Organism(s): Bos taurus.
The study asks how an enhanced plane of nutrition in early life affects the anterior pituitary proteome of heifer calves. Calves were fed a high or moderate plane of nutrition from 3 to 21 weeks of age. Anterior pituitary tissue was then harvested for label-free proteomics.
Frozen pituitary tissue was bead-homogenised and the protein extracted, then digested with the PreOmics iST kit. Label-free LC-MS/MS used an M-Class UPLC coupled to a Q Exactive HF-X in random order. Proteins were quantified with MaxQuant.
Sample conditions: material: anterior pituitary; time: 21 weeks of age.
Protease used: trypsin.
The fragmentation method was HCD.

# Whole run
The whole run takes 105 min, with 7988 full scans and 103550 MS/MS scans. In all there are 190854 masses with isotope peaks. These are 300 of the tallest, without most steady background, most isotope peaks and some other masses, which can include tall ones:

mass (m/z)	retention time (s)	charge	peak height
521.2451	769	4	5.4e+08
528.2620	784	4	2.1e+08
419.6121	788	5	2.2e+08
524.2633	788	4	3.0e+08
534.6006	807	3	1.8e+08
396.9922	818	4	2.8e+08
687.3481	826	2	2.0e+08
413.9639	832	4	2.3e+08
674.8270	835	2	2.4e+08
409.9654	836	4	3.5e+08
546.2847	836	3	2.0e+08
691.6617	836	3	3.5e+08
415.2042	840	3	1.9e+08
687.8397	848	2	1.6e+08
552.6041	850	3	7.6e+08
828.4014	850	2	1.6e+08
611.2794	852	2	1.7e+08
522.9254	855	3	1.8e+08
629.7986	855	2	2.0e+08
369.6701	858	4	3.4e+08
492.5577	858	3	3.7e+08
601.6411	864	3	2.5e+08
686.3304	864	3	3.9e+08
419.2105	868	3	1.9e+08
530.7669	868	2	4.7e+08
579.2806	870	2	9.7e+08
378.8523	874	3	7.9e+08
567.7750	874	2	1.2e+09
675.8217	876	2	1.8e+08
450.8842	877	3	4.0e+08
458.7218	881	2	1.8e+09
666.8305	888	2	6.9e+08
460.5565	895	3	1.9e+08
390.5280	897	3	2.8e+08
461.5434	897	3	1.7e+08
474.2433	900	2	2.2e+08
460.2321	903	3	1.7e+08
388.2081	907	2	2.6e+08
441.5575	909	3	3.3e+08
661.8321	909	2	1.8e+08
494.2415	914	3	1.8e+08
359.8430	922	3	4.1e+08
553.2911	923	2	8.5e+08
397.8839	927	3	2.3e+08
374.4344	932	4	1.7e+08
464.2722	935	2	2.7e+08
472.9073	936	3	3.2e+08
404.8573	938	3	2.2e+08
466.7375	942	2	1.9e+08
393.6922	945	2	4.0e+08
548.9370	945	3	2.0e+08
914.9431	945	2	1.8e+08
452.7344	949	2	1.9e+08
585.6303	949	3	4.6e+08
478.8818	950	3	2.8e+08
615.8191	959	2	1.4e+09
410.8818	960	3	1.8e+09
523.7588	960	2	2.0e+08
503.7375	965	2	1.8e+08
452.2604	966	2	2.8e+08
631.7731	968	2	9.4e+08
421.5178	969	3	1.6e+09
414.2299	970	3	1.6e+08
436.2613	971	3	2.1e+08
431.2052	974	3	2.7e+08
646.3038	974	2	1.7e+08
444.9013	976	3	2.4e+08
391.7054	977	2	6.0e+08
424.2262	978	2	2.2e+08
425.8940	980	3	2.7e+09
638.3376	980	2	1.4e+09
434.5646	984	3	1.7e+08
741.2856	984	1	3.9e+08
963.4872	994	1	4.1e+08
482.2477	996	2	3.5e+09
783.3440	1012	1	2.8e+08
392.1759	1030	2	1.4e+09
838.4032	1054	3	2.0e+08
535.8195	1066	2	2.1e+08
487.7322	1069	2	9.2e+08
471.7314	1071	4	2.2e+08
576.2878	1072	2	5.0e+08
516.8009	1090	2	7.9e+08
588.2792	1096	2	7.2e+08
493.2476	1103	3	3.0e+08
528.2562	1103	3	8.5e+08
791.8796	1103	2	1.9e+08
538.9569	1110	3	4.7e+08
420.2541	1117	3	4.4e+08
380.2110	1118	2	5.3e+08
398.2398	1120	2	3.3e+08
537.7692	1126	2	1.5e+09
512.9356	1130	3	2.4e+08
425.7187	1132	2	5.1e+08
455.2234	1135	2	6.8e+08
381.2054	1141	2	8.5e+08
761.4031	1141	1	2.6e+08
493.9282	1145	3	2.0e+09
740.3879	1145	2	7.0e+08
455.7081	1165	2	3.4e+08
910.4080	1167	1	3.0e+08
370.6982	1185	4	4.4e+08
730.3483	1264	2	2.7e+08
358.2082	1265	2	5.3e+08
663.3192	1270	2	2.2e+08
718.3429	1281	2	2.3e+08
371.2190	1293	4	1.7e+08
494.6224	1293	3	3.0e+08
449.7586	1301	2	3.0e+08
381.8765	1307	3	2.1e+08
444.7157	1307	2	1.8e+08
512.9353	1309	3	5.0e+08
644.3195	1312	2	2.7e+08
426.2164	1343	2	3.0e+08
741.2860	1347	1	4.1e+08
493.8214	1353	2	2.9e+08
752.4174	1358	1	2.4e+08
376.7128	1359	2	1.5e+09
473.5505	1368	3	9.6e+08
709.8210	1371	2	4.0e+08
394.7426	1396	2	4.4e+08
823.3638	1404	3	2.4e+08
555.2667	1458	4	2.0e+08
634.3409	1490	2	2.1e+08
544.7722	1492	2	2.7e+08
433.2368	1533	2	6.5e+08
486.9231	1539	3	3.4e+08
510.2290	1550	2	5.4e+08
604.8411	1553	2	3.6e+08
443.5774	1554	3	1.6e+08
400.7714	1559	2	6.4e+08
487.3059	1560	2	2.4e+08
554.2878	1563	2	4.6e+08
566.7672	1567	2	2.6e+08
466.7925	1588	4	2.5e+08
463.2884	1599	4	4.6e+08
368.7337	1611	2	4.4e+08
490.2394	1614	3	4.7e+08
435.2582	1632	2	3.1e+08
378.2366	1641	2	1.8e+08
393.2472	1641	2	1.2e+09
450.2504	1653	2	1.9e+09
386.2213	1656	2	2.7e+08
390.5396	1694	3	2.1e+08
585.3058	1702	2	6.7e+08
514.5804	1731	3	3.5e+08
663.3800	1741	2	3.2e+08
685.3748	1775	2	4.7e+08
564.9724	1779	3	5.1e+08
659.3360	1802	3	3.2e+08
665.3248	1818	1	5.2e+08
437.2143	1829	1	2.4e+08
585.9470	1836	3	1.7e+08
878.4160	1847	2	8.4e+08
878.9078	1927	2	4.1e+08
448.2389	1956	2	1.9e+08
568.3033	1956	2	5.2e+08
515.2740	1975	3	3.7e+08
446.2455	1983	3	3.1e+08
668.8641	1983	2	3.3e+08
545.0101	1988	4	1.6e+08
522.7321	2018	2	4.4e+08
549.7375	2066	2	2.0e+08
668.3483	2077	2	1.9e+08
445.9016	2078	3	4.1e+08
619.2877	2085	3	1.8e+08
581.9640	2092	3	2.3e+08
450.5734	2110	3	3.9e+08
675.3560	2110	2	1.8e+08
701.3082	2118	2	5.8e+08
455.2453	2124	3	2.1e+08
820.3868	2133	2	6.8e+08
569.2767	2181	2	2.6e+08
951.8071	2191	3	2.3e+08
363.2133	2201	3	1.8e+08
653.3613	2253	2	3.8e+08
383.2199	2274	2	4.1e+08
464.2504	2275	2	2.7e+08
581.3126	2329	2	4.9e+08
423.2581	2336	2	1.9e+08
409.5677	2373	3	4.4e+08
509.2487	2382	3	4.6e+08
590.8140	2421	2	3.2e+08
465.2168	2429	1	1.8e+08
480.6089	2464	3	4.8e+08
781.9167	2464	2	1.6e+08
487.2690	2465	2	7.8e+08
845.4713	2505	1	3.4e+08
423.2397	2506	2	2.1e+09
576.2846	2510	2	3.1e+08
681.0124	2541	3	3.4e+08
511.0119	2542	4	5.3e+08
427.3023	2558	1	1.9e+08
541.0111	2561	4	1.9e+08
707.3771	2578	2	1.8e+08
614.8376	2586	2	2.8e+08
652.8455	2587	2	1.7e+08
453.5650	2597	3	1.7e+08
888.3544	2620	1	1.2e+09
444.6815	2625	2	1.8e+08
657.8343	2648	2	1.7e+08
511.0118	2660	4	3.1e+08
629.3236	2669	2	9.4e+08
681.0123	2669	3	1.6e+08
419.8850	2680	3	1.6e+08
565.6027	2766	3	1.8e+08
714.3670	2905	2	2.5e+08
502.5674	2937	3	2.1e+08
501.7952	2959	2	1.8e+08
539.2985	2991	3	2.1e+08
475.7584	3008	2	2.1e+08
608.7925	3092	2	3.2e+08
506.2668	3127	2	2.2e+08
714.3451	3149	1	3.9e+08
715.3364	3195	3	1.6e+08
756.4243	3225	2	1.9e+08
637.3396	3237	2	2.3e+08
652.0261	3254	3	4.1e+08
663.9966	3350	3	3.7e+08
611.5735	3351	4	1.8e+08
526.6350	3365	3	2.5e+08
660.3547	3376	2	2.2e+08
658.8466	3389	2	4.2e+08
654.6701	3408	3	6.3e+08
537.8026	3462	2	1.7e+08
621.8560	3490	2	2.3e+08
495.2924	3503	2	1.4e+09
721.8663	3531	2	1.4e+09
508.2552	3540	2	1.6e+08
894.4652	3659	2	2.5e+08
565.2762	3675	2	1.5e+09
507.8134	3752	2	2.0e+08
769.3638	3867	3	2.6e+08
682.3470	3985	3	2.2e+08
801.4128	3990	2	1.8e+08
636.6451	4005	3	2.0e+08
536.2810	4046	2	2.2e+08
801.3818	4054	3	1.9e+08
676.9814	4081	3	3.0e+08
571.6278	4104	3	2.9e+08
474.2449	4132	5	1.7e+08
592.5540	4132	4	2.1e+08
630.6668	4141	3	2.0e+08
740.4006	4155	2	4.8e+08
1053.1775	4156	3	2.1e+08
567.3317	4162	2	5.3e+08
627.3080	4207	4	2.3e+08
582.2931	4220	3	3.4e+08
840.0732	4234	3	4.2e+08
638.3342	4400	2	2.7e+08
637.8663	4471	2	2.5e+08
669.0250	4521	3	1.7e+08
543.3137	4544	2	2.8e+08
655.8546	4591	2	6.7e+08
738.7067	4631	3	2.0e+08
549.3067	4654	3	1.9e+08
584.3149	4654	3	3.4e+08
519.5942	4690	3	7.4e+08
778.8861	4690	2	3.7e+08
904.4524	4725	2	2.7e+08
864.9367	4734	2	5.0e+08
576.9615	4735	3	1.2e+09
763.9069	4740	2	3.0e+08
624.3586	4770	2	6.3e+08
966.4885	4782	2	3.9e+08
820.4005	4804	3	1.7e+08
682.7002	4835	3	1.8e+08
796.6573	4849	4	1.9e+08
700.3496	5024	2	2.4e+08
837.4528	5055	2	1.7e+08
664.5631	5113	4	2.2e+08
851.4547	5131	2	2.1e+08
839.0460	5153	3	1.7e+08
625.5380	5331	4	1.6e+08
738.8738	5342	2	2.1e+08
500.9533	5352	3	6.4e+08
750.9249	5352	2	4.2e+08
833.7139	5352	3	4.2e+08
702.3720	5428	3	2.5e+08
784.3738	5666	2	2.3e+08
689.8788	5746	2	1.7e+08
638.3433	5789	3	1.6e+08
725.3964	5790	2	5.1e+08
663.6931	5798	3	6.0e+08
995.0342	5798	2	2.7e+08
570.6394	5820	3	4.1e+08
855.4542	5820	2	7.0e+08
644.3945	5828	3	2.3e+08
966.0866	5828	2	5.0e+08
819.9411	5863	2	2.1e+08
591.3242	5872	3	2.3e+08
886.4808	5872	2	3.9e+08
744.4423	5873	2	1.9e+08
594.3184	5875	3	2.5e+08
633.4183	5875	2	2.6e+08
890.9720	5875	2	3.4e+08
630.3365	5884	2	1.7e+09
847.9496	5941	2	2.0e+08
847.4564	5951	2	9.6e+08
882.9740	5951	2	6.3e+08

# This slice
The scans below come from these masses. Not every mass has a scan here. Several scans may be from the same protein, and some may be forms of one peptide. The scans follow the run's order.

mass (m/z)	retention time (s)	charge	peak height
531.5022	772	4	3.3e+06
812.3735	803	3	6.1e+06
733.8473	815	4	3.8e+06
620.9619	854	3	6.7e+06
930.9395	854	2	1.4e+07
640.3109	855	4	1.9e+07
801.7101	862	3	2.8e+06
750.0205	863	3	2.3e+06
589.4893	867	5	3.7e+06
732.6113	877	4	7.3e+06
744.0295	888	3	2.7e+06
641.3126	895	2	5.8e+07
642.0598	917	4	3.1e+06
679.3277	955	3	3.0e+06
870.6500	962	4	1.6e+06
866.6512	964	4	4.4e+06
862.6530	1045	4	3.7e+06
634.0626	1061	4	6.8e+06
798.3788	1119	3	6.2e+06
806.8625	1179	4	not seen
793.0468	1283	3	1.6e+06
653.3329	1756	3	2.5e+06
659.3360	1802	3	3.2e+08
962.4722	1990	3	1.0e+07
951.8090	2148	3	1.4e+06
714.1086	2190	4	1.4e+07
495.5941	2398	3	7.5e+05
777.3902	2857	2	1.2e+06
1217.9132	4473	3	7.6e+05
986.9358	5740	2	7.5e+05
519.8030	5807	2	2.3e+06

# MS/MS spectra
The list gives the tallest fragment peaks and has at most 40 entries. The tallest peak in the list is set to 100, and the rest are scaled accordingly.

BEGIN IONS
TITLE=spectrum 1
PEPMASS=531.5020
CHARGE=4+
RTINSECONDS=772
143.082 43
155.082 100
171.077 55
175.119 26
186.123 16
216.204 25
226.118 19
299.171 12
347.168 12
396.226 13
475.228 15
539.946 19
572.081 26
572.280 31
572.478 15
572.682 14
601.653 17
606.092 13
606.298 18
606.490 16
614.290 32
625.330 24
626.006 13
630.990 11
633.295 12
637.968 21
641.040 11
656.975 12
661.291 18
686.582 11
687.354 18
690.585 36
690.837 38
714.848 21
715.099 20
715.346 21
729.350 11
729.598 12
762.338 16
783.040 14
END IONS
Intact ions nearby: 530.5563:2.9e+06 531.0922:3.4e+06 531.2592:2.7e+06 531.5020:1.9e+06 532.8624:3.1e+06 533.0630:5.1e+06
Peptide matches: {"GPAGPQGPRGDK[+57.0215]GETGEQGDR": "very low, 25%", "GPAGPQGPRGDKGE[+57.0215]TGEQGDR": "very low, 5%"}
Same sequence; the site is what is uncertain.
Protein: Collagen alpha-1(I) chain (COL1A1, P02453), if the peptide is right
Ion assignments (first sequence): b2+ 155.082, y17+++ 614.290, y1+ 175.119, b3+ 226.118, y6+ 661.291, y7+ 762.338, y4+ 475.228, y3+ 347.168, y18+++ 633.295, y19+++ 656.975

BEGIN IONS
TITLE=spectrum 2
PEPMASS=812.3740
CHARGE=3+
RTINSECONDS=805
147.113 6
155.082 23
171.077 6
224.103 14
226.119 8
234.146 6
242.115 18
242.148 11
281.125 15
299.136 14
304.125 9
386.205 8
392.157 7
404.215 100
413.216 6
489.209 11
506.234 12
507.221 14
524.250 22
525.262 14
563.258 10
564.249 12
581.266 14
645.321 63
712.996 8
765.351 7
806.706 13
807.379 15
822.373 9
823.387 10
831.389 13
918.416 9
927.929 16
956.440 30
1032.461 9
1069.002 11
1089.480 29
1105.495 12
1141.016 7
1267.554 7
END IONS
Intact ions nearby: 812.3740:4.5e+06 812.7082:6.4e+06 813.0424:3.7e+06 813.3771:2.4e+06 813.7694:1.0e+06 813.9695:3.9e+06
Peptide matches: {"GPSGPQGPSGP[+15.9949]P[+15.9949]GP[+15.9949]KGNSGEP[+15.9949]GAP[+15.9949]GSK": "medium, 65%"}
Protein: Collagen alpha-1(I) chain (COL1A1, P02453), if the peptide is right
Ion assignments: y4+ 404.215, y7+ 645.321, y21++ 956.440, y12+ 1089.480, b2+ 155.082, b6+ 524.250, b3+ 242.115, y20++ 927.929, b4-H2O+ 281.125, y17++ 807.379, b4+ 299.136, b7+ 581.266, b3-H2O+ 224.103, b6-NH3+ 507.221, y9+ 831.389, prec-NH3+++ 806.706, b13+ 1105.495, b6-H2O+ 506.234, b7-NH3+ 564.249, int P[+15.9949]K 242.148, y23++ 1069.002, b7-H2O+ 563.258, y10+ 918.416, b10+ 822.373, y11+ 1032.461, y4-H2O+ 386.205, int PQ 226.119, y25++ 1141.016, b9+ 765.351, y1+ 147.113, int P[+15.9949]KGN 413.216, int GP[+15.9949] 171.077, y2+ 234.146

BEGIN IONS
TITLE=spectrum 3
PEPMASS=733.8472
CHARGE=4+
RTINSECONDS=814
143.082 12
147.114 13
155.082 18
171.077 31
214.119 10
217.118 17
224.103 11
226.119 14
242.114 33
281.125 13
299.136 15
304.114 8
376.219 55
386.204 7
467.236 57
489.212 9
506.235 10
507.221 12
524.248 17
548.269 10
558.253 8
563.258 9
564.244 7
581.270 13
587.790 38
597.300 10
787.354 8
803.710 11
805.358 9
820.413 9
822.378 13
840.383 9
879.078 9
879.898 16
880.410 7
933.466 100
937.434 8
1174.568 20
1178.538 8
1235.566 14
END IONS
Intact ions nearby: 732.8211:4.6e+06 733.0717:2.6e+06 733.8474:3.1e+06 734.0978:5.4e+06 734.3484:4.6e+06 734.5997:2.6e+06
Peptide matches: {"GPSGPQGPSGPP[+15.9949]GPKGNSGEP[+15.9949]GAP[+15.9949]GSKGDTGAK": "very low, 35%"}
Protein: Collagen alpha-1(I) chain (COL1A1, P02453), if the peptide is right
Ion assignments: y10+ 933.466, y10++ 467.236, y4+ 376.219, y13++ 587.790, b3+ 242.114, int P[+15.9949]G 171.077, y13+ 1174.568, b2+ 155.082, b6+ 524.248, b20++ 879.898, b4+ 299.136, int PQ 226.119, b7+ 581.270, b10+ 822.378, b4-H2O+ 281.125, y1+ 147.114, b6-NH3+ 507.221, int P[+15.9949]G-CO 143.082, b3-H2O+ 224.103, y27+++ 803.710, y6+ 548.269, a3+ 214.119, b6-H2O+ 506.235, y9+ 820.413, b10-NH3+ 805.358, b7-H2O+ 563.258, int P[+15.9949]GSKGD 558.253, int P[+15.9949]GSK 386.204, b7-NH3+ 564.244

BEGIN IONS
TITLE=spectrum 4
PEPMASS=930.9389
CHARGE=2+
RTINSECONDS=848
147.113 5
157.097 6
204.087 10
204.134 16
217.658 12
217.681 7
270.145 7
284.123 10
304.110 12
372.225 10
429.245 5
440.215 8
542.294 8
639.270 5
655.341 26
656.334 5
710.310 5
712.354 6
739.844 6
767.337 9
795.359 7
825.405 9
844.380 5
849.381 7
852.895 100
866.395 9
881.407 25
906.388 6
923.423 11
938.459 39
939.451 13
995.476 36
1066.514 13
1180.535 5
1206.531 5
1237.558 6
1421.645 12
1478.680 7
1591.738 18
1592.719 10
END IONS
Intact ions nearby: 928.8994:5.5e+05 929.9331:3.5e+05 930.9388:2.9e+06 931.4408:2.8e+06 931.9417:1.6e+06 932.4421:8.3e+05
Peptide matches: {"VGP[+15.9949]P[+15.9949]GPSGNAGP[+15.9949]P[+15.9949]GP[+15.9949]P[+15.9949]GPAGK": "fairly high, 90%"}
Protein: Collagen alpha-1(I) chain (COL1A1, P02453)
Ion assignments: y19++ 852.895, y10+ 938.459, y11+ 995.476, y7+ 655.341, y20++ 881.407, y18+ 1591.738, y2+ 204.134, y12+ 1066.514, y16+ 1421.645, b11+ 923.423, y4+ 372.225, int GP[+15.9949]P[+15.9949] 284.123, b10+ 866.395, y9+ 825.405, y6+ 542.294, b5+ 440.215, b10-NH3+ 849.381, y17+ 1478.680, b3+ 270.145, b9+ 795.359, y14+ 1237.558, b11-NH3+ 906.388, y8+ 712.354, b2+ 157.097, y17++ 739.844, y1+ 147.113, b14+ 1206.531, y19-NH3++ 844.380, y5+ 429.245

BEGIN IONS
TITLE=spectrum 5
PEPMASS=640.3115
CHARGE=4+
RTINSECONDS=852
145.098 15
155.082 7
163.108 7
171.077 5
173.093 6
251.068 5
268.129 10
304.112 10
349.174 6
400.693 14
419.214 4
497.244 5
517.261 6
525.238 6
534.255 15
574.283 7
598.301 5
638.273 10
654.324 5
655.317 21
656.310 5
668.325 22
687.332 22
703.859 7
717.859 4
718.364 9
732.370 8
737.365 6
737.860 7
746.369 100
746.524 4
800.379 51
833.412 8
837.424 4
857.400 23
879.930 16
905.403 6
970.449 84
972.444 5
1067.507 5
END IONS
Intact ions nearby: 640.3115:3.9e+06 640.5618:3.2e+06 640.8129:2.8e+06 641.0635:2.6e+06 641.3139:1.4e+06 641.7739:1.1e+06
Peptide matches: no peptide assigned

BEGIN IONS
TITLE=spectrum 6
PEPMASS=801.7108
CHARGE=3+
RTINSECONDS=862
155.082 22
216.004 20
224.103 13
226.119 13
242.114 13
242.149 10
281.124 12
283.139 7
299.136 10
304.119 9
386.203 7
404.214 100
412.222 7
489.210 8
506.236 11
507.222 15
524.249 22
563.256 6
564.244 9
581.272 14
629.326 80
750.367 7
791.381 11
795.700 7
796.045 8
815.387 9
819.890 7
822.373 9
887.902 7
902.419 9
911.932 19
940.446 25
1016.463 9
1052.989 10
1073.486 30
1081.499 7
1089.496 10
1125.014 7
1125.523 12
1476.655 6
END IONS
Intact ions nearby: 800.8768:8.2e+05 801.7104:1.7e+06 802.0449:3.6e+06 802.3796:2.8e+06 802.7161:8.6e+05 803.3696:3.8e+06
Peptide matches: {"GPSGPQGPSGPP[+15.9949]GP[+15.9949]KGNSGEPGAP[+15.9949]GSK": "low, 50%", "GPSGPQGPSGP[+15.9949]P[+15.9949]GPKGNSGEPGAP[+15.9949]GSK": "very low, 20%"}
Same sequence; the site is what is uncertain.
Protein: Collagen alpha-1(I) chain (COL1A1, P02453), if the peptide is right
Ion assignments (first sequence): y4+ 404.214, y7+ 629.326, y12+ 1073.486, y21++ 940.446, b6+ 524.249, b2+ 155.082, y20++ 911.932, b6-NH3+ 507.222, b7+ 581.272, int PQ 226.119, b3-H2O+ 224.103, b3+ 242.114, b4-H2O+ 281.124, y25++ isotope 1125.523, b6-H2O+ 506.236, y17++ 791.381, b4+ 299.136, int P[+15.9949]K 242.149, b13+ 1089.496, y23++ 1052.989, y11+ 1016.463, b10+ 822.373, y9+ 815.387, b7-NH3+ 564.244, y10+ 902.419, prec-NH3+++ 796.045, y24++ 1081.499, y18++ 819.890, y25++ 1125.014, b20++ 887.902, y4-H2O+ 386.203, int P[+15.9949]GP[+15.9949]K 412.222, prec-H2O+++ 795.700, int GPQ 283.139, b7-H2O+ 563.256

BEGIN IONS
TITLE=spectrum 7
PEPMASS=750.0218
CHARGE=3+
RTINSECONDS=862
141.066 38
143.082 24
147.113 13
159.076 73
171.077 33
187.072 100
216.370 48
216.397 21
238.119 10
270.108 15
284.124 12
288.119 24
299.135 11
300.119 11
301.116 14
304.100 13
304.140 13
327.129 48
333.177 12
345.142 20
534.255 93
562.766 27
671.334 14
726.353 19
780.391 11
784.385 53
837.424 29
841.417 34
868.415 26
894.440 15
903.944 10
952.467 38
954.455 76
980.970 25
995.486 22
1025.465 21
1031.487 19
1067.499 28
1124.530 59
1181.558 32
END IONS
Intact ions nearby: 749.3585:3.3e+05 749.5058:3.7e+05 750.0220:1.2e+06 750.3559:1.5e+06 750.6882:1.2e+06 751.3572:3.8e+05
Peptide matches: {"GETGPAGRP[+15.9949]GEVGP[+15.9949]P[+15.9949]GP[+15.9949]P[+15.9949]GPAGEK": "medium, 65%"}
Protein: Collagen alpha-1(I) chain (COL1A1, P02453), if the peptide is right
Ion assignments: b2+ 187.072, y11++ 534.255, y10+ 954.455, a2+ 159.076, b12+ 1124.530, y8+ 784.385, b4-H2O+ 327.129, y20++ 952.467, y9+ 841.417, int P[+15.9949]G 171.077, b13+ 1181.558, y11+ 1067.499, b12++ 562.766, y18++ 868.415, y21++ 980.970, int P[+15.9949]G-CO 143.082, b3+ 288.119, b11+ 1025.465, b4+ 345.142, y22++ 1031.487, b8+ 726.353, b3-H2O+ 270.108, y7+ 671.334, y1+ 147.113, int GP[+15.9949]P[+15.9949] 284.124, y3+ 333.177, int P[+15.9949]GE 300.119, y19++ 903.944

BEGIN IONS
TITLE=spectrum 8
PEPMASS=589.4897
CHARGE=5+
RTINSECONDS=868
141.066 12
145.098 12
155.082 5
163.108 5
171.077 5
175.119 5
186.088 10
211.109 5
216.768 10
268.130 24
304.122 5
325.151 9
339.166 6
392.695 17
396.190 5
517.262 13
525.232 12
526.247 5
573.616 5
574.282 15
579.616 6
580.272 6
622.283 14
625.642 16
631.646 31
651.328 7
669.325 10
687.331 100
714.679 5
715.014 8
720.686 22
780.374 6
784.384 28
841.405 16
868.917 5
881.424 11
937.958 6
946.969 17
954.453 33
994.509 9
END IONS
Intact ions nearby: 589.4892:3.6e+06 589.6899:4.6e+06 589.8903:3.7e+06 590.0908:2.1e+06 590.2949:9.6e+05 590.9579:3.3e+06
Peptide matches: {"EGSKGPRGETGPAGRP[+15.9949]GEVGPP[+15.9949]GPP[+15.9949]GP[+15.9949]AGEK": "very low, 35%"}
Protein: Collagen alpha-1(I) chain (COL1A1, P02453), if the peptide is right
Ion assignments: y7+ 687.331, y10+ 954.453, b20+++ 631.646, y8+ 784.384, int GPP[+15.9949] 268.130, b23+++ 720.686, y8++ 392.695, b20++ 946.969, y9+ 841.405, y6+ 574.282, y5+ 517.262, y7-H2O+ 669.325, int GPP[+15.9949]G 325.151, b20-H2O++ 937.958, b18+++ 579.616, int P[+15.9949]G 171.077, int PP[+15.9949] 211.109, int GP 155.082, b18++ 868.917

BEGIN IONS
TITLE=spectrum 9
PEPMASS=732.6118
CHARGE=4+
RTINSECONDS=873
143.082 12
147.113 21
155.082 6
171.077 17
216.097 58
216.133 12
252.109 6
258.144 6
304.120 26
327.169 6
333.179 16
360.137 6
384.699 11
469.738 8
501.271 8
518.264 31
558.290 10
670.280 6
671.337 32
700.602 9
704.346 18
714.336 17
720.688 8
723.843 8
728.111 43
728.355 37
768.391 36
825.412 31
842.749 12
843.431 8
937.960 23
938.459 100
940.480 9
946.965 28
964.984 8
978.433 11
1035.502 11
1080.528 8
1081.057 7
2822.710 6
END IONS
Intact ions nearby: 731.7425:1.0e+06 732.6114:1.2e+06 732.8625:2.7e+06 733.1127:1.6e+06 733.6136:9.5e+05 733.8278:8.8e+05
Peptide matches: {"EGSKGPRGETGPAGRP[+15.9949]GEVGPP[+15.9949]GPP[+15.9949]GPAGEK": "very low, 35%"}
Protein: Collagen alpha-1(I) chain (COL1A1, P02453), if the peptide is right
Ion assignments: y10+ 938.459, prec-H2O++++ 728.111, prec-NH3++++ 728.355, y8+ 768.391, y7+ 671.337, y9+ 825.412, y11++ 518.264, b20++ 946.965, b20-H2O++ 937.960, y1+ 147.113, int P[+15.9949]G 171.077, y3+ 333.179, y27+++ 842.749, int SK 216.133, int P[+15.9949]G-CO 143.082, y8++ 384.699, y11+ 1035.502, y6+ 558.290, y10++ 469.738, b23+++ 720.688, b23++ 1080.528, y21++ 964.984, y5+ 501.271, int GP 155.082, y2-H2O+ 258.144, y7-H2O++ 327.169

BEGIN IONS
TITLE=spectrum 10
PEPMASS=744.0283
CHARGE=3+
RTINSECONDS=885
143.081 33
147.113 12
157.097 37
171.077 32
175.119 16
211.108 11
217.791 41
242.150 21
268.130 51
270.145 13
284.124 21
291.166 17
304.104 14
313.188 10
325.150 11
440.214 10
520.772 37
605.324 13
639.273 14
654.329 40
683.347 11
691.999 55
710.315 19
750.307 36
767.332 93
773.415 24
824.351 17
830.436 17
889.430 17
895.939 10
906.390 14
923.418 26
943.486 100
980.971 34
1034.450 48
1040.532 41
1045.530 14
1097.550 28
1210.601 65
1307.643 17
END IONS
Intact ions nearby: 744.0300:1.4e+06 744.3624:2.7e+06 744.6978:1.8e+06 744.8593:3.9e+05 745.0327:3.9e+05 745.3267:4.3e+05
Relative to scan 4, the neutral mass is about 369.20 Da heavier. Shared peaks include that scan's b2+, b3+, b5+, b11+ and y1+. Moved by the same mass: that scan's y10+ to 1307.643 (y14+ here).
Peptide matches: {"VGP[+15.9949]P[+15.9949]GPSGNAGPP[+15.9949]GPP[+15.9949]GPAGKEGSK": "medium, 75%"}
Protein: Collagen alpha-1(I) chain (COL1A1, P02453), if the peptide is right
Ion assignments: y10+ 943.486, y13+ 1210.601, y23+++ 691.999, int P[+15.9949]GP 268.130, y11+ 1040.532, y14++ 654.329, b2+ 157.097, y11++ 520.772, y22++ 980.971, int GP[+15.9949]-CO 143.081, int GP[+15.9949] 171.077, y12+ 1097.550, b11+ 923.418, y8+ 773.415, int GP[+15.9949]P[+15.9949] 284.124, a3+ 242.150, y3+ 291.166, y14+ 1307.643, y9+ 830.436, b11-NH3+ 906.390, b3+ 270.145, y6+ 605.324, y1+ 147.113, int GPP[+15.9949]G 325.150, int PP[+15.9949] 211.108, b5+ 440.214, y20++ 895.939

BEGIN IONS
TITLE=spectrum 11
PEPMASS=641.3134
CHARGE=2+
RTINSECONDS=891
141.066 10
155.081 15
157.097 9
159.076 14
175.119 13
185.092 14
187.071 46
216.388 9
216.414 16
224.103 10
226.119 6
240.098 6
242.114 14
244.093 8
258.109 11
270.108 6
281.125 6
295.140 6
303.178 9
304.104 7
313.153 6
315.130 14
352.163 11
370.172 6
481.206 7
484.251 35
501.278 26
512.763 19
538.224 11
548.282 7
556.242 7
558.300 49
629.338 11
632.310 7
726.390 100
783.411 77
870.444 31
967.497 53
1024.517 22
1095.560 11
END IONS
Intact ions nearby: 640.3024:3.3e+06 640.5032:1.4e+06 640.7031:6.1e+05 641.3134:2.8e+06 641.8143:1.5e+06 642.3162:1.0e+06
Peptide matches: {"GEAGPSGPAGPTGAR": "high, 99%"}
Protein: Collagen alpha-1(I) chain (COL1A1, P02453)
Ion assignments: y8+ 726.390, y9+ 783.411, y11+ 967.497, y6+ 558.300, b2+ 187.071, y11++ 484.251, y10+ 870.444, y5+ 501.278, y12+ 1024.517, y12++ 512.763, int GP 155.081, int PS 185.092, a2+ 159.076, int GPS 242.114, b4+ 315.130, y1+ 175.119, y13+ 1095.560, b3+ 258.109, b7-H2O+ 538.224, y7+ 629.338, int GPS-H2O 224.103, y3+ 303.178, int PS-CO 157.097, b7+ 556.242, b6-H2O+ 481.206, y13++ 548.282, prec-H2O++ 632.310, b3-H2O+ 240.098, int AGPS 313.153, int AGP 226.119

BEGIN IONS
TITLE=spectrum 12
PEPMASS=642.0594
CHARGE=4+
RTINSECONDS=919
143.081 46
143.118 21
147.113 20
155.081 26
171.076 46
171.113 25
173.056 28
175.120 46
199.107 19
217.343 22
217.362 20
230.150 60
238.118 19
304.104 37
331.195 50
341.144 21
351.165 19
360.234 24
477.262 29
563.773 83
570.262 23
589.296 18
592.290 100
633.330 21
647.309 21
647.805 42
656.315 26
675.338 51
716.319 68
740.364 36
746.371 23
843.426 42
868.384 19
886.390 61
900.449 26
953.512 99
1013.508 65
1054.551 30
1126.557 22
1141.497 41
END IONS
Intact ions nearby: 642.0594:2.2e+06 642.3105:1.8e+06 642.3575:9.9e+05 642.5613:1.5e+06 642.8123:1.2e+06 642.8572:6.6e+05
Peptide matches: {"GDTGAKGEP[+15.9949]GPTGIQGP[+15.9949]P[+15.9949]GPAGEEGKR": "medium, 70%"}
Protein: Collagen alpha-1(I) chain (COL1A1, P02453), if the peptide is right
Ion assignments: y12++ 592.290, y11++ 563.773, b8+ 716.319, y10+ 1013.508, b10+ 886.390, y6+ 675.338, int P[+15.9949]G-CO 143.081, y1+ 175.120, int P[+15.9949]G 171.076, y13-NH3++ 647.805, y8+ 843.426, b13+ 1141.497, b2+ 173.056, int GP 155.081, y9+ 900.449, y13++ 656.315, int GI 171.113, y3+ 360.234, y7+ 746.371, b7-NH3+ 570.262, y11+ 1126.557, int GI-CO 143.118, y13-H2O++ 647.309, int GP[+15.9949]P[+15.9949]G 341.144, b10-H2O+ 868.384, int PT 199.107

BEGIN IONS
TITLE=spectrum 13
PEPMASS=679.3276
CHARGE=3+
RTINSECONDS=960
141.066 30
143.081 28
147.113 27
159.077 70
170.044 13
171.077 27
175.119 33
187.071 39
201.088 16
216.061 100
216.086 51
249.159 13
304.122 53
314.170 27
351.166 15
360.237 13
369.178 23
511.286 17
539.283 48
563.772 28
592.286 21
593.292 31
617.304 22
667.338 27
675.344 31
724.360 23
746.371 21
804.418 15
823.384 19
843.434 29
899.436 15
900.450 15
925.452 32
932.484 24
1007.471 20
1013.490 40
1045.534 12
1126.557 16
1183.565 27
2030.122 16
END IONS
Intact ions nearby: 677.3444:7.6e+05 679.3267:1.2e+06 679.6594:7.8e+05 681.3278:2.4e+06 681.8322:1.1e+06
Peptide matches: {"GEP[+15.9949]GPTGIQGP[+15.9949]P[+15.9949]GPAGEEGKR": "medium, 70%"}
Protein: Collagen alpha-1(I) chain (COL1A1, P02453), if the peptide is right
Ion assignments: a2+ 159.077, int P[+15.9949]GPTGI 539.283, y10+ 1013.490, b2+ 187.071, y1+ 175.119, y19++ 925.452, y6+ 675.344, y8+ 843.434, y11++ 563.772, y12+ 1183.565, int P[+15.9949]GPT 369.178, y19+++ 617.304, y7+ 746.371, y12++ 592.286, y11+ 1126.557, y9+ 900.450, y3+ 360.237

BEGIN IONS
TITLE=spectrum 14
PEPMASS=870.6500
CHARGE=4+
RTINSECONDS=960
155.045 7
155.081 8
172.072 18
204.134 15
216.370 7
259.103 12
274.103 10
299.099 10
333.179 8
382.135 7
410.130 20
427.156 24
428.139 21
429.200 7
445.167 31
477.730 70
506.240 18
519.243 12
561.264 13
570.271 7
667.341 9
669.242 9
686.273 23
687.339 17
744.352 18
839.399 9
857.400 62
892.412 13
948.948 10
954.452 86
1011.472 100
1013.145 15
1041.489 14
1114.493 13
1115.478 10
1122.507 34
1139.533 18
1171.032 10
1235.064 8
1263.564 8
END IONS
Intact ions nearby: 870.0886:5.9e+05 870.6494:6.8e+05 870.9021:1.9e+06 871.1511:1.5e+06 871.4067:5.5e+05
Peptide matches: {"GNSGEP[+15.9949]GAP[+15.9949]GSKGDTGAKGEP[+15.9949]GP[+15.9949]TGIQGPP[+15.9949]GPAGEEGK": "low, 40%"}
Protein: Collagen alpha-1(I) chain (COL1A1, P02453), if the peptide is right
Ion assignments: y11+ 1011.472, y10+ 954.452, y10++ 477.730, y9+ 857.400, y12-NH3+ 1122.507, b5+ 445.167, b5-H2O+ 427.156, b8+ 686.273, b5-NH3+ 428.139, b2+ 172.072, y8+ 744.352, y11++ 506.240, y12+ 1139.533, y2+ 204.134, b25++ 1114.493, y12-H2O++ 561.264, y5+ 519.243, b3+ 259.103, b26++ 1171.032, int SGE 274.103, b4-NH3+ 299.099, b8-NH3+ 669.242, b28++ 1263.564, int GP 155.081, b27++ 1235.064, y3+ 333.179, y12++ 570.271, y9++ 429.200, b2-NH3+ 155.045

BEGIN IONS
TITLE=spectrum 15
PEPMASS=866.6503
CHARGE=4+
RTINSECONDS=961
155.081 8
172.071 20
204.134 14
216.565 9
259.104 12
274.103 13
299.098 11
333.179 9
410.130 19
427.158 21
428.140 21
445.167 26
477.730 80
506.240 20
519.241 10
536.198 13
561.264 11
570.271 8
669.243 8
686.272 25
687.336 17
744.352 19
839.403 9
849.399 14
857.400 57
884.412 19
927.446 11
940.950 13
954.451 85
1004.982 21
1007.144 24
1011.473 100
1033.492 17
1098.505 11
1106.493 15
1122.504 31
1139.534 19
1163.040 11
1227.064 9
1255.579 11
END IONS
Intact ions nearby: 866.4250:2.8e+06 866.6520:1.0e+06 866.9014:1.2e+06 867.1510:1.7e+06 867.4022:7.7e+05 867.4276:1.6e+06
Peptide matches: {"GNSGEP[+15.9949]GAP[+15.9949]GSKGDTGAKGEP[+15.9949]GPTGIQGPP[+15.9949]GPAGEEGK": "very low, 35%"}
Protein: Collagen alpha-1(I) chain (COL1A1, P02453), if the peptide is right
Ion assignments: y11+ 1011.473, y10+ 954.451, y10++ 477.730, y9+ 857.400, y12-NH3+ 1122.504, b5+ 445.167, b8+ 686.272, y33+++ 1007.144, b5-H2O+ 427.158, b5-NH3+ 428.140, y11++ 506.240, b2+ 172.071, y12+ 1139.534, y8+ 744.352, y7+ 687.336, b25++ 1106.493, y2+ 204.134, int SGE 274.103, b3+ 259.104, y12-H2O++ 561.264, b26++ 1163.040, b4-NH3+ 299.098, b28++ 1255.579, y5+ 519.241, b27++ 1227.064, y18++ 839.403, y3+ 333.179, b8-NH3+ 669.243, y12++ 570.271, int GP 155.081

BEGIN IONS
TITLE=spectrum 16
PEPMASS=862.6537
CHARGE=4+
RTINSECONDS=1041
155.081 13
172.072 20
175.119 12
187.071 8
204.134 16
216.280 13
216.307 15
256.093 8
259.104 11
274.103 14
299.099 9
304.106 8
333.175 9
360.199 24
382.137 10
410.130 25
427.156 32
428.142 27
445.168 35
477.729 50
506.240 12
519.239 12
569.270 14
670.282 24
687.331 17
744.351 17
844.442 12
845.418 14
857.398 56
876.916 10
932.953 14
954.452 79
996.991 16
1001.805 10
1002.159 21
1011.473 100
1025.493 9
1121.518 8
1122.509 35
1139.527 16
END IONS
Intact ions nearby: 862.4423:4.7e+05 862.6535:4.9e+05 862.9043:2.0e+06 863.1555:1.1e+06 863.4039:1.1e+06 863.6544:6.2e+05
Peptide matches: no reliable match

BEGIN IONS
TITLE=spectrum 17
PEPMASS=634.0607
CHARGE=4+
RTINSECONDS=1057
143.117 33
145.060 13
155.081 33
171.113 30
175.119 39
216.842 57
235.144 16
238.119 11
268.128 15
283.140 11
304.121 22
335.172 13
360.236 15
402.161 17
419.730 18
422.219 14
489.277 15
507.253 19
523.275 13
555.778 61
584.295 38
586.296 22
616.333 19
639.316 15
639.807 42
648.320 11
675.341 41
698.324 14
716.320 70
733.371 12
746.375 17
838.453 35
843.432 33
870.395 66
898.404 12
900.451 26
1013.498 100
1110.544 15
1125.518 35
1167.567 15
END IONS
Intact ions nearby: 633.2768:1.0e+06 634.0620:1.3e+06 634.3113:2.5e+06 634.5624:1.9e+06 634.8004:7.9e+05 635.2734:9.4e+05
Peptide matches: {"GDTGAKGEPGPTGIQGPP[+15.9949]GPAGEEGKR": "medium, 75%"}
Protein: Collagen alpha-1(I) chain (COL1A1, P02453), if the peptide is right
Ion assignments: y10+ 1013.498, b8+ 716.320, b10+ 870.395, y11++ 555.778, y13-NH3++ 639.807, y6+ 675.341, y1+ 175.119, y12++ 584.295, b13+ 1125.518, y8+ 843.432, int PG 155.081, int GI-CO 143.117, int GI 171.113, y9+ 900.451, y10++ 507.253, y7+ 746.375, b5+ 402.161, y11+ 1110.544, y4+ 489.277, int GPP[+15.9949] 268.128, y3+ 360.236, y13-H2O++ 639.316, y12+ 1167.567, y8++ 422.219, a2+ 145.060, y15++ 733.371, int QGP 283.140, y13++ 648.320

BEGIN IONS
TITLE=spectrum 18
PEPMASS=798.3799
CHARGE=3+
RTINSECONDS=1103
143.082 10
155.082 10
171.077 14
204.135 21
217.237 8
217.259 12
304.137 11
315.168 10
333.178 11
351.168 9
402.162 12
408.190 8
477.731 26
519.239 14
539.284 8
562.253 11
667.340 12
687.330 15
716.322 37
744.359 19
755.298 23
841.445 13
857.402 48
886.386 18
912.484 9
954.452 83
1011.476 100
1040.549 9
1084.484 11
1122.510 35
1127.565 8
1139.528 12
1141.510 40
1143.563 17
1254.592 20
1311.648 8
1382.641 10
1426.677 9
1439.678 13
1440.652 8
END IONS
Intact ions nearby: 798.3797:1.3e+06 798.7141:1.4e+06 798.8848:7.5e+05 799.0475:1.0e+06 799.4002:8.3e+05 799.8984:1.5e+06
Peptide matches: {"GDTGAKGEP[+15.9949]GPTGIQGPP[+15.9949]GPAGEEGK": "medium, 70%"}
Protein: Collagen alpha-1(I) chain (COL1A1, P02453), if the peptide is right
Ion assignments: y11+ 1011.476, y10+ 954.452, y9+ 857.402, b13+ 1141.510, b8+ 716.322, y12-NH3+ 1122.510, y10++ 477.731, y2+ 204.135, b14+ 1254.592, y8+ 744.359, b10+ 886.386, y7+ 687.330, int P[+15.9949]G 171.077, y5+ 519.239, b16+ 1439.678, y12+ 1139.528, b5+ 402.162, y3+ 333.178, b13-H2O++ 562.253, b12+ 1084.484, b15+ 1382.641, int P[+15.9949]G-CO 143.082, y3-H2O+ 315.168, int GP 155.082, int P[+15.9949]GPTGI 539.284

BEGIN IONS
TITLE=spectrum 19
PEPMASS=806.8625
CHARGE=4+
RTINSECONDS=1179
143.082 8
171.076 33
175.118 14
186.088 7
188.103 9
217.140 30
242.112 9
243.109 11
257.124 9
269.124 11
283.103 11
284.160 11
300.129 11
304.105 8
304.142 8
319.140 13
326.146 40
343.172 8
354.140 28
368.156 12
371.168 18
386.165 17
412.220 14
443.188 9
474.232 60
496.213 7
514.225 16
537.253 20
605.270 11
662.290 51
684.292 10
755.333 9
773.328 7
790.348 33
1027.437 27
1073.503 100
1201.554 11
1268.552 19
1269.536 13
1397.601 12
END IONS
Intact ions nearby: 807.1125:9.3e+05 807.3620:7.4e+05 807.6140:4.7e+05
Peptide matches: {"GANGAP[+15.9949]GNDGAKGDAGAP[+15.9949]GAP[+15.9949]GSQGAP[+15.9949]GLQGMP[+15.9949]GER": "very low, 35%"}
Protein: Collagen alpha-1(I) chain (COL1A1, P02453), if the peptide is right
Ion assignments: y10+ 1073.503, y4+ 474.232, y6+ 662.290, int P[+15.9949]G 171.076, y7+ 790.348, b5-NH3+ 354.140, y10++ 537.253, b5+ 371.168, int P[+15.9949]GSQ 386.165, int P[+15.9949]GSQGA 514.225, int P[+15.9949]GLQ 412.220, y1+ 175.118, b15+ 1269.536, b17+ 1397.601, b3+ 243.109, b4-NH3+ 283.103, y5+ 605.270, b4+ 300.129, y12+ 1201.554, int P[+15.9949]GL 284.160, int P[+15.9949]GSQG 443.188, int GAP[+15.9949] 242.112, int QGA 257.124, int P[+15.9949]G-CO 143.082, y3-H2O+ 343.172, y7-NH3+ 773.328, int AN 186.088

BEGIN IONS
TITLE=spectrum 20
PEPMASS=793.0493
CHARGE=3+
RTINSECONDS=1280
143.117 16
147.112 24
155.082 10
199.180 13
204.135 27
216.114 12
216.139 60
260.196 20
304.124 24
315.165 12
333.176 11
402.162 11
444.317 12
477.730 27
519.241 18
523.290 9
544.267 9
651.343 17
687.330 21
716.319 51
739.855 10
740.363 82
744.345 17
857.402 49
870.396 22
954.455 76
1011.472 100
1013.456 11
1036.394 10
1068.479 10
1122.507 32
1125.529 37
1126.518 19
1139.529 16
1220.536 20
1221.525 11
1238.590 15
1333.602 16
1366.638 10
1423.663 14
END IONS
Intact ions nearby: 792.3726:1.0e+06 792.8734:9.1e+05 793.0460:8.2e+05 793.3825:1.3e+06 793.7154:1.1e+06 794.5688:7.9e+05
Peptide matches: {"GDTGAKGEPGPTGIQGPP[+15.9949]GPAGEEGK": "fairly high, 90%"}
Protein: Collagen alpha-1(I) chain (COL1A1, P02453)
Ion assignments: y11+ 1011.472, y10+ 954.455, b8+ 716.319, y9+ 857.402, b13+ 1125.529, y12-NH3+ 1122.507, y2+ 204.135, y10++ 477.730, y1+ 147.112, b10+ 870.396, y7+ 687.330, y5+ 519.241, y8+ 744.345, y12+ 1139.529, b14+ 1238.590, b16+ 1423.663, y3-H2O+ 315.165, b5+ 402.162, y3+ 333.176, b15+ 1366.638, int PG 155.082, b12+ 1068.479, int PGPTGI 523.290

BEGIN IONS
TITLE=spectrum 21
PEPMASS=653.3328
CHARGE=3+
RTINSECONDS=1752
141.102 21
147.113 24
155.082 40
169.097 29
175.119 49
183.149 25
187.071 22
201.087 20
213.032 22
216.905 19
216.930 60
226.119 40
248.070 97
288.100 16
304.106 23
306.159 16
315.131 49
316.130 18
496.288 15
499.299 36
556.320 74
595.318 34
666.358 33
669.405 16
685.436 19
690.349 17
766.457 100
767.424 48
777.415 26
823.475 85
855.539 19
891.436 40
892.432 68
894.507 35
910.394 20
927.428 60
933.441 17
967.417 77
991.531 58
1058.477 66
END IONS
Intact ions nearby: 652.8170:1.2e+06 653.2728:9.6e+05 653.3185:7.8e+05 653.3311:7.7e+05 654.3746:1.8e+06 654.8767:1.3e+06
Peptide matches: {"SGD[-18.0106]RGETGPAGPAGPIGPVGAR": "very low, 10%", "S[-18.0106]GDRGETGPAGPAGPIGPVGAR": "very low, 10%", "SGDRGET[-18.0106]GPAGPAGPIGPVGAR": "very low, 10%"}
Same sequence; the site is what is uncertain.
Protein: Collagen alpha-1(I) chain (COL1A1, P02453), if the peptide is right
Ion assignments (first sequence): y8+ 766.457, y9+ 823.475, b11+ 967.417, y6+ 556.320, b21++ 892.432, y1+ 175.119, int GPA 226.119, y5+ 499.299, y10+ 894.507, b10+ 910.394, y7+ 669.405, y11++ 496.288

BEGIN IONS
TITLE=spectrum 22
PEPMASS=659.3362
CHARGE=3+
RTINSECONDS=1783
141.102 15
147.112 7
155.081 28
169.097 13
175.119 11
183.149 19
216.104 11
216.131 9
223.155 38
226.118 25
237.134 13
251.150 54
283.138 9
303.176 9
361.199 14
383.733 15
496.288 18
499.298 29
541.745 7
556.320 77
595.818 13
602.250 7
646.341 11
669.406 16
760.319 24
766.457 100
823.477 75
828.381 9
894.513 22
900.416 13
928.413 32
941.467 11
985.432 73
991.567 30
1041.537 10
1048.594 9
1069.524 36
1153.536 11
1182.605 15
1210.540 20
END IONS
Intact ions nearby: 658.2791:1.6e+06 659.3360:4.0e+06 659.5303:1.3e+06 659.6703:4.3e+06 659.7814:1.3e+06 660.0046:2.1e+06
Peptide matches: {"SGDRGETGPAGPAGPIGPVGAR": "high, 99%"}
Protein: Collagen alpha-1(I) chain (COL1A1, P02453)
Ion assignments: y8+ 766.457, y6+ 556.320, y9+ 823.477, b11+ 985.432, b10+ 928.413, y11+ 991.567, y5+ 499.298, int GP 155.081, int GPA 226.118, b8+ 760.319, y10+ 894.513, b14+ 1210.540, y11++ 496.288, y7+ 669.406, int PA-CO 141.102, y8++ 383.733, a10+ 900.416, int PA 169.097, b13+ 1153.536, y1+ 175.119, y12+ 1048.594, y3+ 303.176, int GPAG 283.138, b12++ 541.745, b6+ 602.250

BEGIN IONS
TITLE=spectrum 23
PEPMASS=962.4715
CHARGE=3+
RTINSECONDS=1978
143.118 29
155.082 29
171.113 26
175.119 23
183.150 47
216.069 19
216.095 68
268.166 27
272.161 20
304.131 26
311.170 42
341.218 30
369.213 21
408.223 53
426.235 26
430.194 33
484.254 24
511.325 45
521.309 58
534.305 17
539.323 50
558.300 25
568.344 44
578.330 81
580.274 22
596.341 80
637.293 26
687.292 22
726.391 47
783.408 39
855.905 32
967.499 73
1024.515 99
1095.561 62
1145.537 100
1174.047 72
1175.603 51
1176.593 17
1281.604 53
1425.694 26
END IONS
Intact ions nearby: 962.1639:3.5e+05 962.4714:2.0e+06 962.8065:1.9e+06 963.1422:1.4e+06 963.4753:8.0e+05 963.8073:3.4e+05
Peptide matches: no peptide assigned

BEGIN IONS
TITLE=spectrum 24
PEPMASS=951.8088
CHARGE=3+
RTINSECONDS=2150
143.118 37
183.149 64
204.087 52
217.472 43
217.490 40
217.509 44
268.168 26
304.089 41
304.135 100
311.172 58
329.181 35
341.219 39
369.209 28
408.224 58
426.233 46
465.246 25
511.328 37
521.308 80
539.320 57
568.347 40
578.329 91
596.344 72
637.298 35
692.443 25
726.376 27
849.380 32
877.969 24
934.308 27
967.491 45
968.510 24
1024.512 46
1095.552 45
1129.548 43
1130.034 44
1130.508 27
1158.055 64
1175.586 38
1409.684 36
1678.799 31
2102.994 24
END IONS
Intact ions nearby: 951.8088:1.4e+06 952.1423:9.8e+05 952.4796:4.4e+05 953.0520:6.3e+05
Peptide matches: {"GLTGPIGPP[+15.9949]GPAGAP[+15.9949]GDKGEAGPSGPAGPTGAR": "very low, 15%", "GLTGPIGP[+15.9949]P[+15.9949]GPAGAPGDKGEAGPSGPAGPTGAR": "very low, 10%", "GLTGPIGPP[+15.9949]GP[+15.9949]AGAPGDKGEAGPSGPAGPTGAR": "very low, 10%"}
Same sequence; the site is what is uncertain.
Protein: Collagen alpha-1(I) chain (COL1A1, P02453), if the peptide is right
Ion assignments (first sequence): b7-H2O+ 578.329, b6-H2O+ 521.308, b7+ 596.344, y27++ 1158.055, b5-H2O+ 408.224, b4-H2O+ 311.172, b6+ 539.320, y12+ 1024.512, b5+ 426.233, y13+ 1095.552, y11+ 967.491, y26++ 1129.548, a7+ 568.347, a2+ 143.118, b4+ 329.181, y8+ 726.376

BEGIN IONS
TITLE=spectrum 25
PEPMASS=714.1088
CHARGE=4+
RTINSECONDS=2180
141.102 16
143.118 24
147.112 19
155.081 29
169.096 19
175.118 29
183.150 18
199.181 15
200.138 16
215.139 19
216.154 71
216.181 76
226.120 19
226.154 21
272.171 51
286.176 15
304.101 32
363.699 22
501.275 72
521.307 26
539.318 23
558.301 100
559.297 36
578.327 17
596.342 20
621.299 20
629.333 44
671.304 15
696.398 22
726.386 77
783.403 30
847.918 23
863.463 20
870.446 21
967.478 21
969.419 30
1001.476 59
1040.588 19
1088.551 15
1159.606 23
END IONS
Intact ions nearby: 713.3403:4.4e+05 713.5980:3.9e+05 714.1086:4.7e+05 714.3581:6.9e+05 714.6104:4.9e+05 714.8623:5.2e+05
Peptide matches: {"GLTGPIGPP[+15.9949]GPAGAP[+15.9949]GDKGEAGPSGPAGPTGAR": "very low, 35%"}
Protein: Collagen alpha-1(I) chain (COL1A1, P02453), if the peptide is right
Ion assignments: y6+ 558.301, y8+ 726.386, y5+ 501.275, y7+ 629.333, y9+ 783.403, int GP 155.081, y1+ 175.118, b6-H2O+ 521.307, a2+ 143.118, b14+ 1159.606, b6+ 539.318, y19++ 847.918, y8++ 363.699, y11+ 967.478, y10+ 870.446, b10+ 863.463, b7+ 596.342, int LT 215.139, int GPA 226.120, int PA 169.096, b7-H2O+ 578.327, int PA-CO 141.102

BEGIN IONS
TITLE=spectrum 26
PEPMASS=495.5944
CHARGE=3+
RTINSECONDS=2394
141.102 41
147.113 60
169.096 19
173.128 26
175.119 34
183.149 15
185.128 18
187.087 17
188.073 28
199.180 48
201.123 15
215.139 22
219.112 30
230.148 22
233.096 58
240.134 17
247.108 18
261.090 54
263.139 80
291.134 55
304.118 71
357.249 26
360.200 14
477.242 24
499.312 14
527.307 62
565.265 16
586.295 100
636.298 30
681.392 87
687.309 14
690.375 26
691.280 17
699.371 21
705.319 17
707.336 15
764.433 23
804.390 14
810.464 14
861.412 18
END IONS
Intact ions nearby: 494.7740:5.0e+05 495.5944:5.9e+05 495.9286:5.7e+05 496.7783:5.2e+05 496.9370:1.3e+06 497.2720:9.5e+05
Peptide matches: {"RLWAPGPAAADMTK": "high, 99%"}
Protein: Cytosol aminopeptidase (LAP3, P00727)
Ion assignments: b4+ 527.307, y1+ 147.113, y6+ 636.298, y2-H2O+ 230.148, y9+ 861.412, int PAA 240.134, y5+ 565.265, y7+ 707.336, a4+ 499.312, y8+ 804.390

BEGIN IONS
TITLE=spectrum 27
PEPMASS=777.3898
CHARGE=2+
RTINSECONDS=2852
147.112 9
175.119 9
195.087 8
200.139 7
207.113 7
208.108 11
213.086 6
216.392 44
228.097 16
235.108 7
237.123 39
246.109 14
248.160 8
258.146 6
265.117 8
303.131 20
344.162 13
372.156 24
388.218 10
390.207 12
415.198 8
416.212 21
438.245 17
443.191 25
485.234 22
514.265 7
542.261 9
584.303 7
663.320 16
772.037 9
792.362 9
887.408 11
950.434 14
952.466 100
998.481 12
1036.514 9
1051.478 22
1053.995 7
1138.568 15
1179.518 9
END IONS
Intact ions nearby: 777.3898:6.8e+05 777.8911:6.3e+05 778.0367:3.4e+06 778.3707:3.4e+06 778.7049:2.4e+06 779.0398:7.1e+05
Peptide matches: {"[+57.0215]-STGISVPGPMGPSGPR": "low, 40%"}
Protein: Collagen alpha-1(I) chain (COL1A1, P02453), if the peptide is right
Ion assignments: y10+ 952.466, b5-H2O+ 485.234, b4+ 416.212, b3+ 303.131, b2-H2O+ 228.097, b12+ 1138.568, b2+ 246.109, a4+ 388.218, y1+ 175.119, b6-H2O+ 584.303, int GIS 258.146

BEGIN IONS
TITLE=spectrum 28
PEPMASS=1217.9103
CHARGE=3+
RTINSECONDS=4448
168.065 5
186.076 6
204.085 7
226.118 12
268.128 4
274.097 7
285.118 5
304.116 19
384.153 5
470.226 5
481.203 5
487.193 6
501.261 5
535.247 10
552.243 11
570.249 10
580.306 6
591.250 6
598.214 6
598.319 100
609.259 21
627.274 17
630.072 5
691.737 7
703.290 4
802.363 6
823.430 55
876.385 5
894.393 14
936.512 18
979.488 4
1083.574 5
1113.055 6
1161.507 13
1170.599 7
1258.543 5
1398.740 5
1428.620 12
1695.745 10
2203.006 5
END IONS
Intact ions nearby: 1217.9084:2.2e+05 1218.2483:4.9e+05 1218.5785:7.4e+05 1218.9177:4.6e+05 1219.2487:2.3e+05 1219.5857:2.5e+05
Peptide matches: {"TGDAGPAGP[+15.9949]PGP[+15.9949]PGPP[+15.9949]GP[+15.9949]PGPPSGGYDLSFLPQPPQEK": "very low, 10%", "TGDAGPAGP[+15.9949]PGP[+15.9949]PGP[+15.9949]PGPP[+15.9949]GPPSGGYDLSFLPQPPQEK": "very low, 5%", "TGDAGPAGP[+15.9949]PGPP[+15.9949]GP[+15.9949]PGP[+15.9949]PGPPSGGYDLSFLPQPPQEK": "very low, 5%", "TGDAGPAGPP[+15.9949]GP[+15.9949]PGP[+15.9949]PGP[+15.9949]PGPPSGGYDLSFLPQPPQEK": "very low, 5%"}
Same sequence; the site is what is uncertain.
Protein: Collagen alpha-1(I) chain (COL1A1, P02453), if the peptide is right
Ion assignments (first sequence): y5+ 598.319, y7+ 823.430, b8-H2O+ 609.259, y8+ 936.512, b8+ 627.274, b11+ 894.393, b14+ 1161.507, b17+ 1428.620, int PQ 226.118, b7-H2O+ 552.243, b20+ 1695.745, int P[+15.9949]PGP[+15.9949]PG 535.247, b7+ 570.249, y10+ 1170.599, b3+ 274.097, y5-H2O+ 580.306, b15+ 1258.543, y4+ 501.261, y9+ 1083.574, b5-H2O+ 384.153, b11-H2O+ 876.385, y12+ 1398.740, b6-H2O+ 481.203, int GP[+15.9949]P 268.128

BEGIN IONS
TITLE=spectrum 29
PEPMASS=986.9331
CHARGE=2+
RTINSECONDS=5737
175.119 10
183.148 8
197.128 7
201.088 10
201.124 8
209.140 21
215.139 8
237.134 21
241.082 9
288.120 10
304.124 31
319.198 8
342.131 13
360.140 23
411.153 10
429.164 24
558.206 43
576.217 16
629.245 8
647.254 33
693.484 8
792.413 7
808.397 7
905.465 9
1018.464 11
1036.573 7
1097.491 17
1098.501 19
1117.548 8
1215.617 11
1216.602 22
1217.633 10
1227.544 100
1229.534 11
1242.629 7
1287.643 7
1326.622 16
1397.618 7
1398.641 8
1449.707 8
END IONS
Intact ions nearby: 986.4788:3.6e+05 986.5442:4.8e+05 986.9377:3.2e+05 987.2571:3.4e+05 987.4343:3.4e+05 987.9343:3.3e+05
Peptide matches: {"[+42.0106]-TDTSEAVPNFEEMFASR": "fairly high, 90%"}
Protein: RNA guanine-7 methyltransferase activating subunit (RAMAC, Q3T050)
Ion assignments: y10+ 1227.544, b5-H2O+ 558.206, b6+ 647.254, b4-H2O+ 429.164, b3+ 360.140, b5+ 576.217, y11+ 1326.622, b3-H2O+ 342.131, int EA 201.088, int SEA 288.120, y1+ 175.119, b2-H2O+ 241.082, b6-H2O+ 629.245, int VP 197.128

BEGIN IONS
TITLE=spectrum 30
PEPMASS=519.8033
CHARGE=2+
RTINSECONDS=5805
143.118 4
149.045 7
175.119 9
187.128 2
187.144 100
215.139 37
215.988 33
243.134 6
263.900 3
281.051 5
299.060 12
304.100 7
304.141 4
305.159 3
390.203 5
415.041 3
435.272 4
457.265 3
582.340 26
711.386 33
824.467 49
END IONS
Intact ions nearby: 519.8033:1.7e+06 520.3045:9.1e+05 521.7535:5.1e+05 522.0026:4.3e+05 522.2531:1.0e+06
Peptide matches: {"TLIEFLFR": "high, 99%"}
Protein: Cytosol aminopeptidase (LAP3, P00727)
Ion assignments: a2+ 187.144, y6+ 824.467, b2+ 215.139, y5+ 711.386, y4+ 582.340, y1+ 175.119, int IE 243.134, int IEF 390.203, y3+ 435.272, y2-NH3+ 305.159, b4+ 457.265

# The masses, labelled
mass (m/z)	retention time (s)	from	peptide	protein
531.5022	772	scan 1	GPAGPQGPRGDK[+57.0215]GETGEQGDR (only a guess)	COL1A1, if the peptide is right
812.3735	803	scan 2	GPSGPQGPSGP[+15.9949]P[+15.9949]GP[+15.9949]KGNSGEP[+15.9949]GAP[+15.9949]GSK (uncertain)	COL1A1, if the peptide is right
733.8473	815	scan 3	GPSGPQGPSGPP[+15.9949]GPKGNSGEP[+15.9949]GAP[+15.9949]GSKGDTGAK (only a guess)	COL1A1, if the peptide is right
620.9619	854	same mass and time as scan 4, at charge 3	VGP[+15.9949]P[+15.9949]GPSGNAGP[+15.9949]P[+15.9949]GP[+15.9949]P[+15.9949]GPAGK	COL1A1
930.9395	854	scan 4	VGP[+15.9949]P[+15.9949]GPSGNAGP[+15.9949]P[+15.9949]GP[+15.9949]P[+15.9949]GPAGK	COL1A1
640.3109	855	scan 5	unknown	-
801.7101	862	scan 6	GPSGPQGPSGPP[+15.9949]GP[+15.9949]KGNSGEPGAP[+15.9949]GSK (only a guess)	COL1A1, if the peptide is right
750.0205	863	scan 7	GETGPAGRP[+15.9949]GEVGP[+15.9949]P[+15.9949]GP[+15.9949]P[+15.9949]GPAGEK (uncertain)	COL1A1, if the peptide is right
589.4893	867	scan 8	EGSKGPRGETGPAGRP[+15.9949]GEVGPP[+15.9949]GPP[+15.9949]GP[+15.9949]AGEK (only a guess)	COL1A1, if the peptide is right
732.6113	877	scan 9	EGSKGPRGETGPAGRP[+15.9949]GEVGPP[+15.9949]GPP[+15.9949]GPAGEK (only a guess)	COL1A1, if the peptide is right
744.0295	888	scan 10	VGP[+15.9949]P[+15.9949]GPSGNAGPP[+15.9949]GPP[+15.9949]GPAGKEGSK (uncertain)	COL1A1, if the peptide is right
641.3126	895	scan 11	GEAGPSGPAGPTGAR	COL1A1
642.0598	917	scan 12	GDTGAKGEP[+15.9949]GPTGIQGP[+15.9949]P[+15.9949]GPAGEEGKR (uncertain)	COL1A1, if the peptide is right
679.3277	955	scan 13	GEP[+15.9949]GPTGIQGP[+15.9949]P[+15.9949]GPAGEEGKR (uncertain)	COL1A1, if the peptide is right
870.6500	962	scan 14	GNSGEP[+15.9949]GAP[+15.9949]GSKGDTGAKGEP[+15.9949]GP[+15.9949]TGIQGPP[+15.9949]GPAGEEGK (only a guess)	COL1A1, if the peptide is right
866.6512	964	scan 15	GNSGEP[+15.9949]GAP[+15.9949]GSKGDTGAKGEP[+15.9949]GPTGIQGPP[+15.9949]GPAGEEGK (only a guess)	COL1A1, if the peptide is right
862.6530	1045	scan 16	unknown	-
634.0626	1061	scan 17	GDTGAKGEPGPTGIQGPP[+15.9949]GPAGEEGKR (uncertain)	COL1A1, if the peptide is right
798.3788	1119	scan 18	GDTGAKGEP[+15.9949]GPTGIQGPP[+15.9949]GPAGEEGK (uncertain)	COL1A1, if the peptide is right
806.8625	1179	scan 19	GANGAP[+15.9949]GNDGAKGDAGAP[+15.9949]GAP[+15.9949]GSQGAP[+15.9949]GLQGMP[+15.9949]GER (only a guess)	COL1A1, if the peptide is right
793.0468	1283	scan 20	GDTGAKGEPGPTGIQGPP[+15.9949]GPAGEEGK	COL1A1
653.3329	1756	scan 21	SGD[-18.0106]RGETGPAGPAGPIGPVGAR (only a guess)	COL1A1, if the peptide is right
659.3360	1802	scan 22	SGDRGETGPAGPAGPIGPVGAR	COL1A1
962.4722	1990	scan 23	unknown	-
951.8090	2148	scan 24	GLTGPIGPP[+15.9949]GPAGAP[+15.9949]GDKGEAGPSGPAGPTGAR (only a guess)	COL1A1, if the peptide is right
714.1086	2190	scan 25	GLTGPIGPP[+15.9949]GPAGAP[+15.9949]GDKGEAGPSGPAGPTGAR (only a guess)	COL1A1, if the peptide is right
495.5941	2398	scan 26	RLWAPGPAAADMTK	LAP3
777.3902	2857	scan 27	[+57.0215]-STGISVPGPMGPSGPR (only a guess)	COL1A1, if the peptide is right
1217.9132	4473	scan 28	TGDAGPAGP[+15.9949]PGP[+15.9949]PGPP[+15.9949]GP[+15.9949]PGPPSGGYDLSFLPQPPQEK (only a guess)	COL1A1, if the peptide is right
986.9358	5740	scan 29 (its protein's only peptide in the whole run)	[+42.0106]-TDTSEAVPNFEEMFASR	RAMAC (rests on one peptide)
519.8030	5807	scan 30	TLIEFLFR	LAP3

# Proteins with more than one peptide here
- Scans 4, 11, 20 and 22: 4 peptides of Collagen alpha-1(I) chain (COL1A1, P02453). These scans cover residues 442-467, 781-795, 882-902 and 1062-1083 of its 1463 residues. Scans 1, 2, 3, 6, 7, 8, 9, 10, 12, 13, 14, 15, 17, 18, 19, 21, 24, 25, 27 and 28 may belong here too.
- Scans 26 and 30: 2 peptides of Cytosol aminopeptidase (LAP3, P00727). These scans cover residues 21-34 and 506-513 of its 519 residues.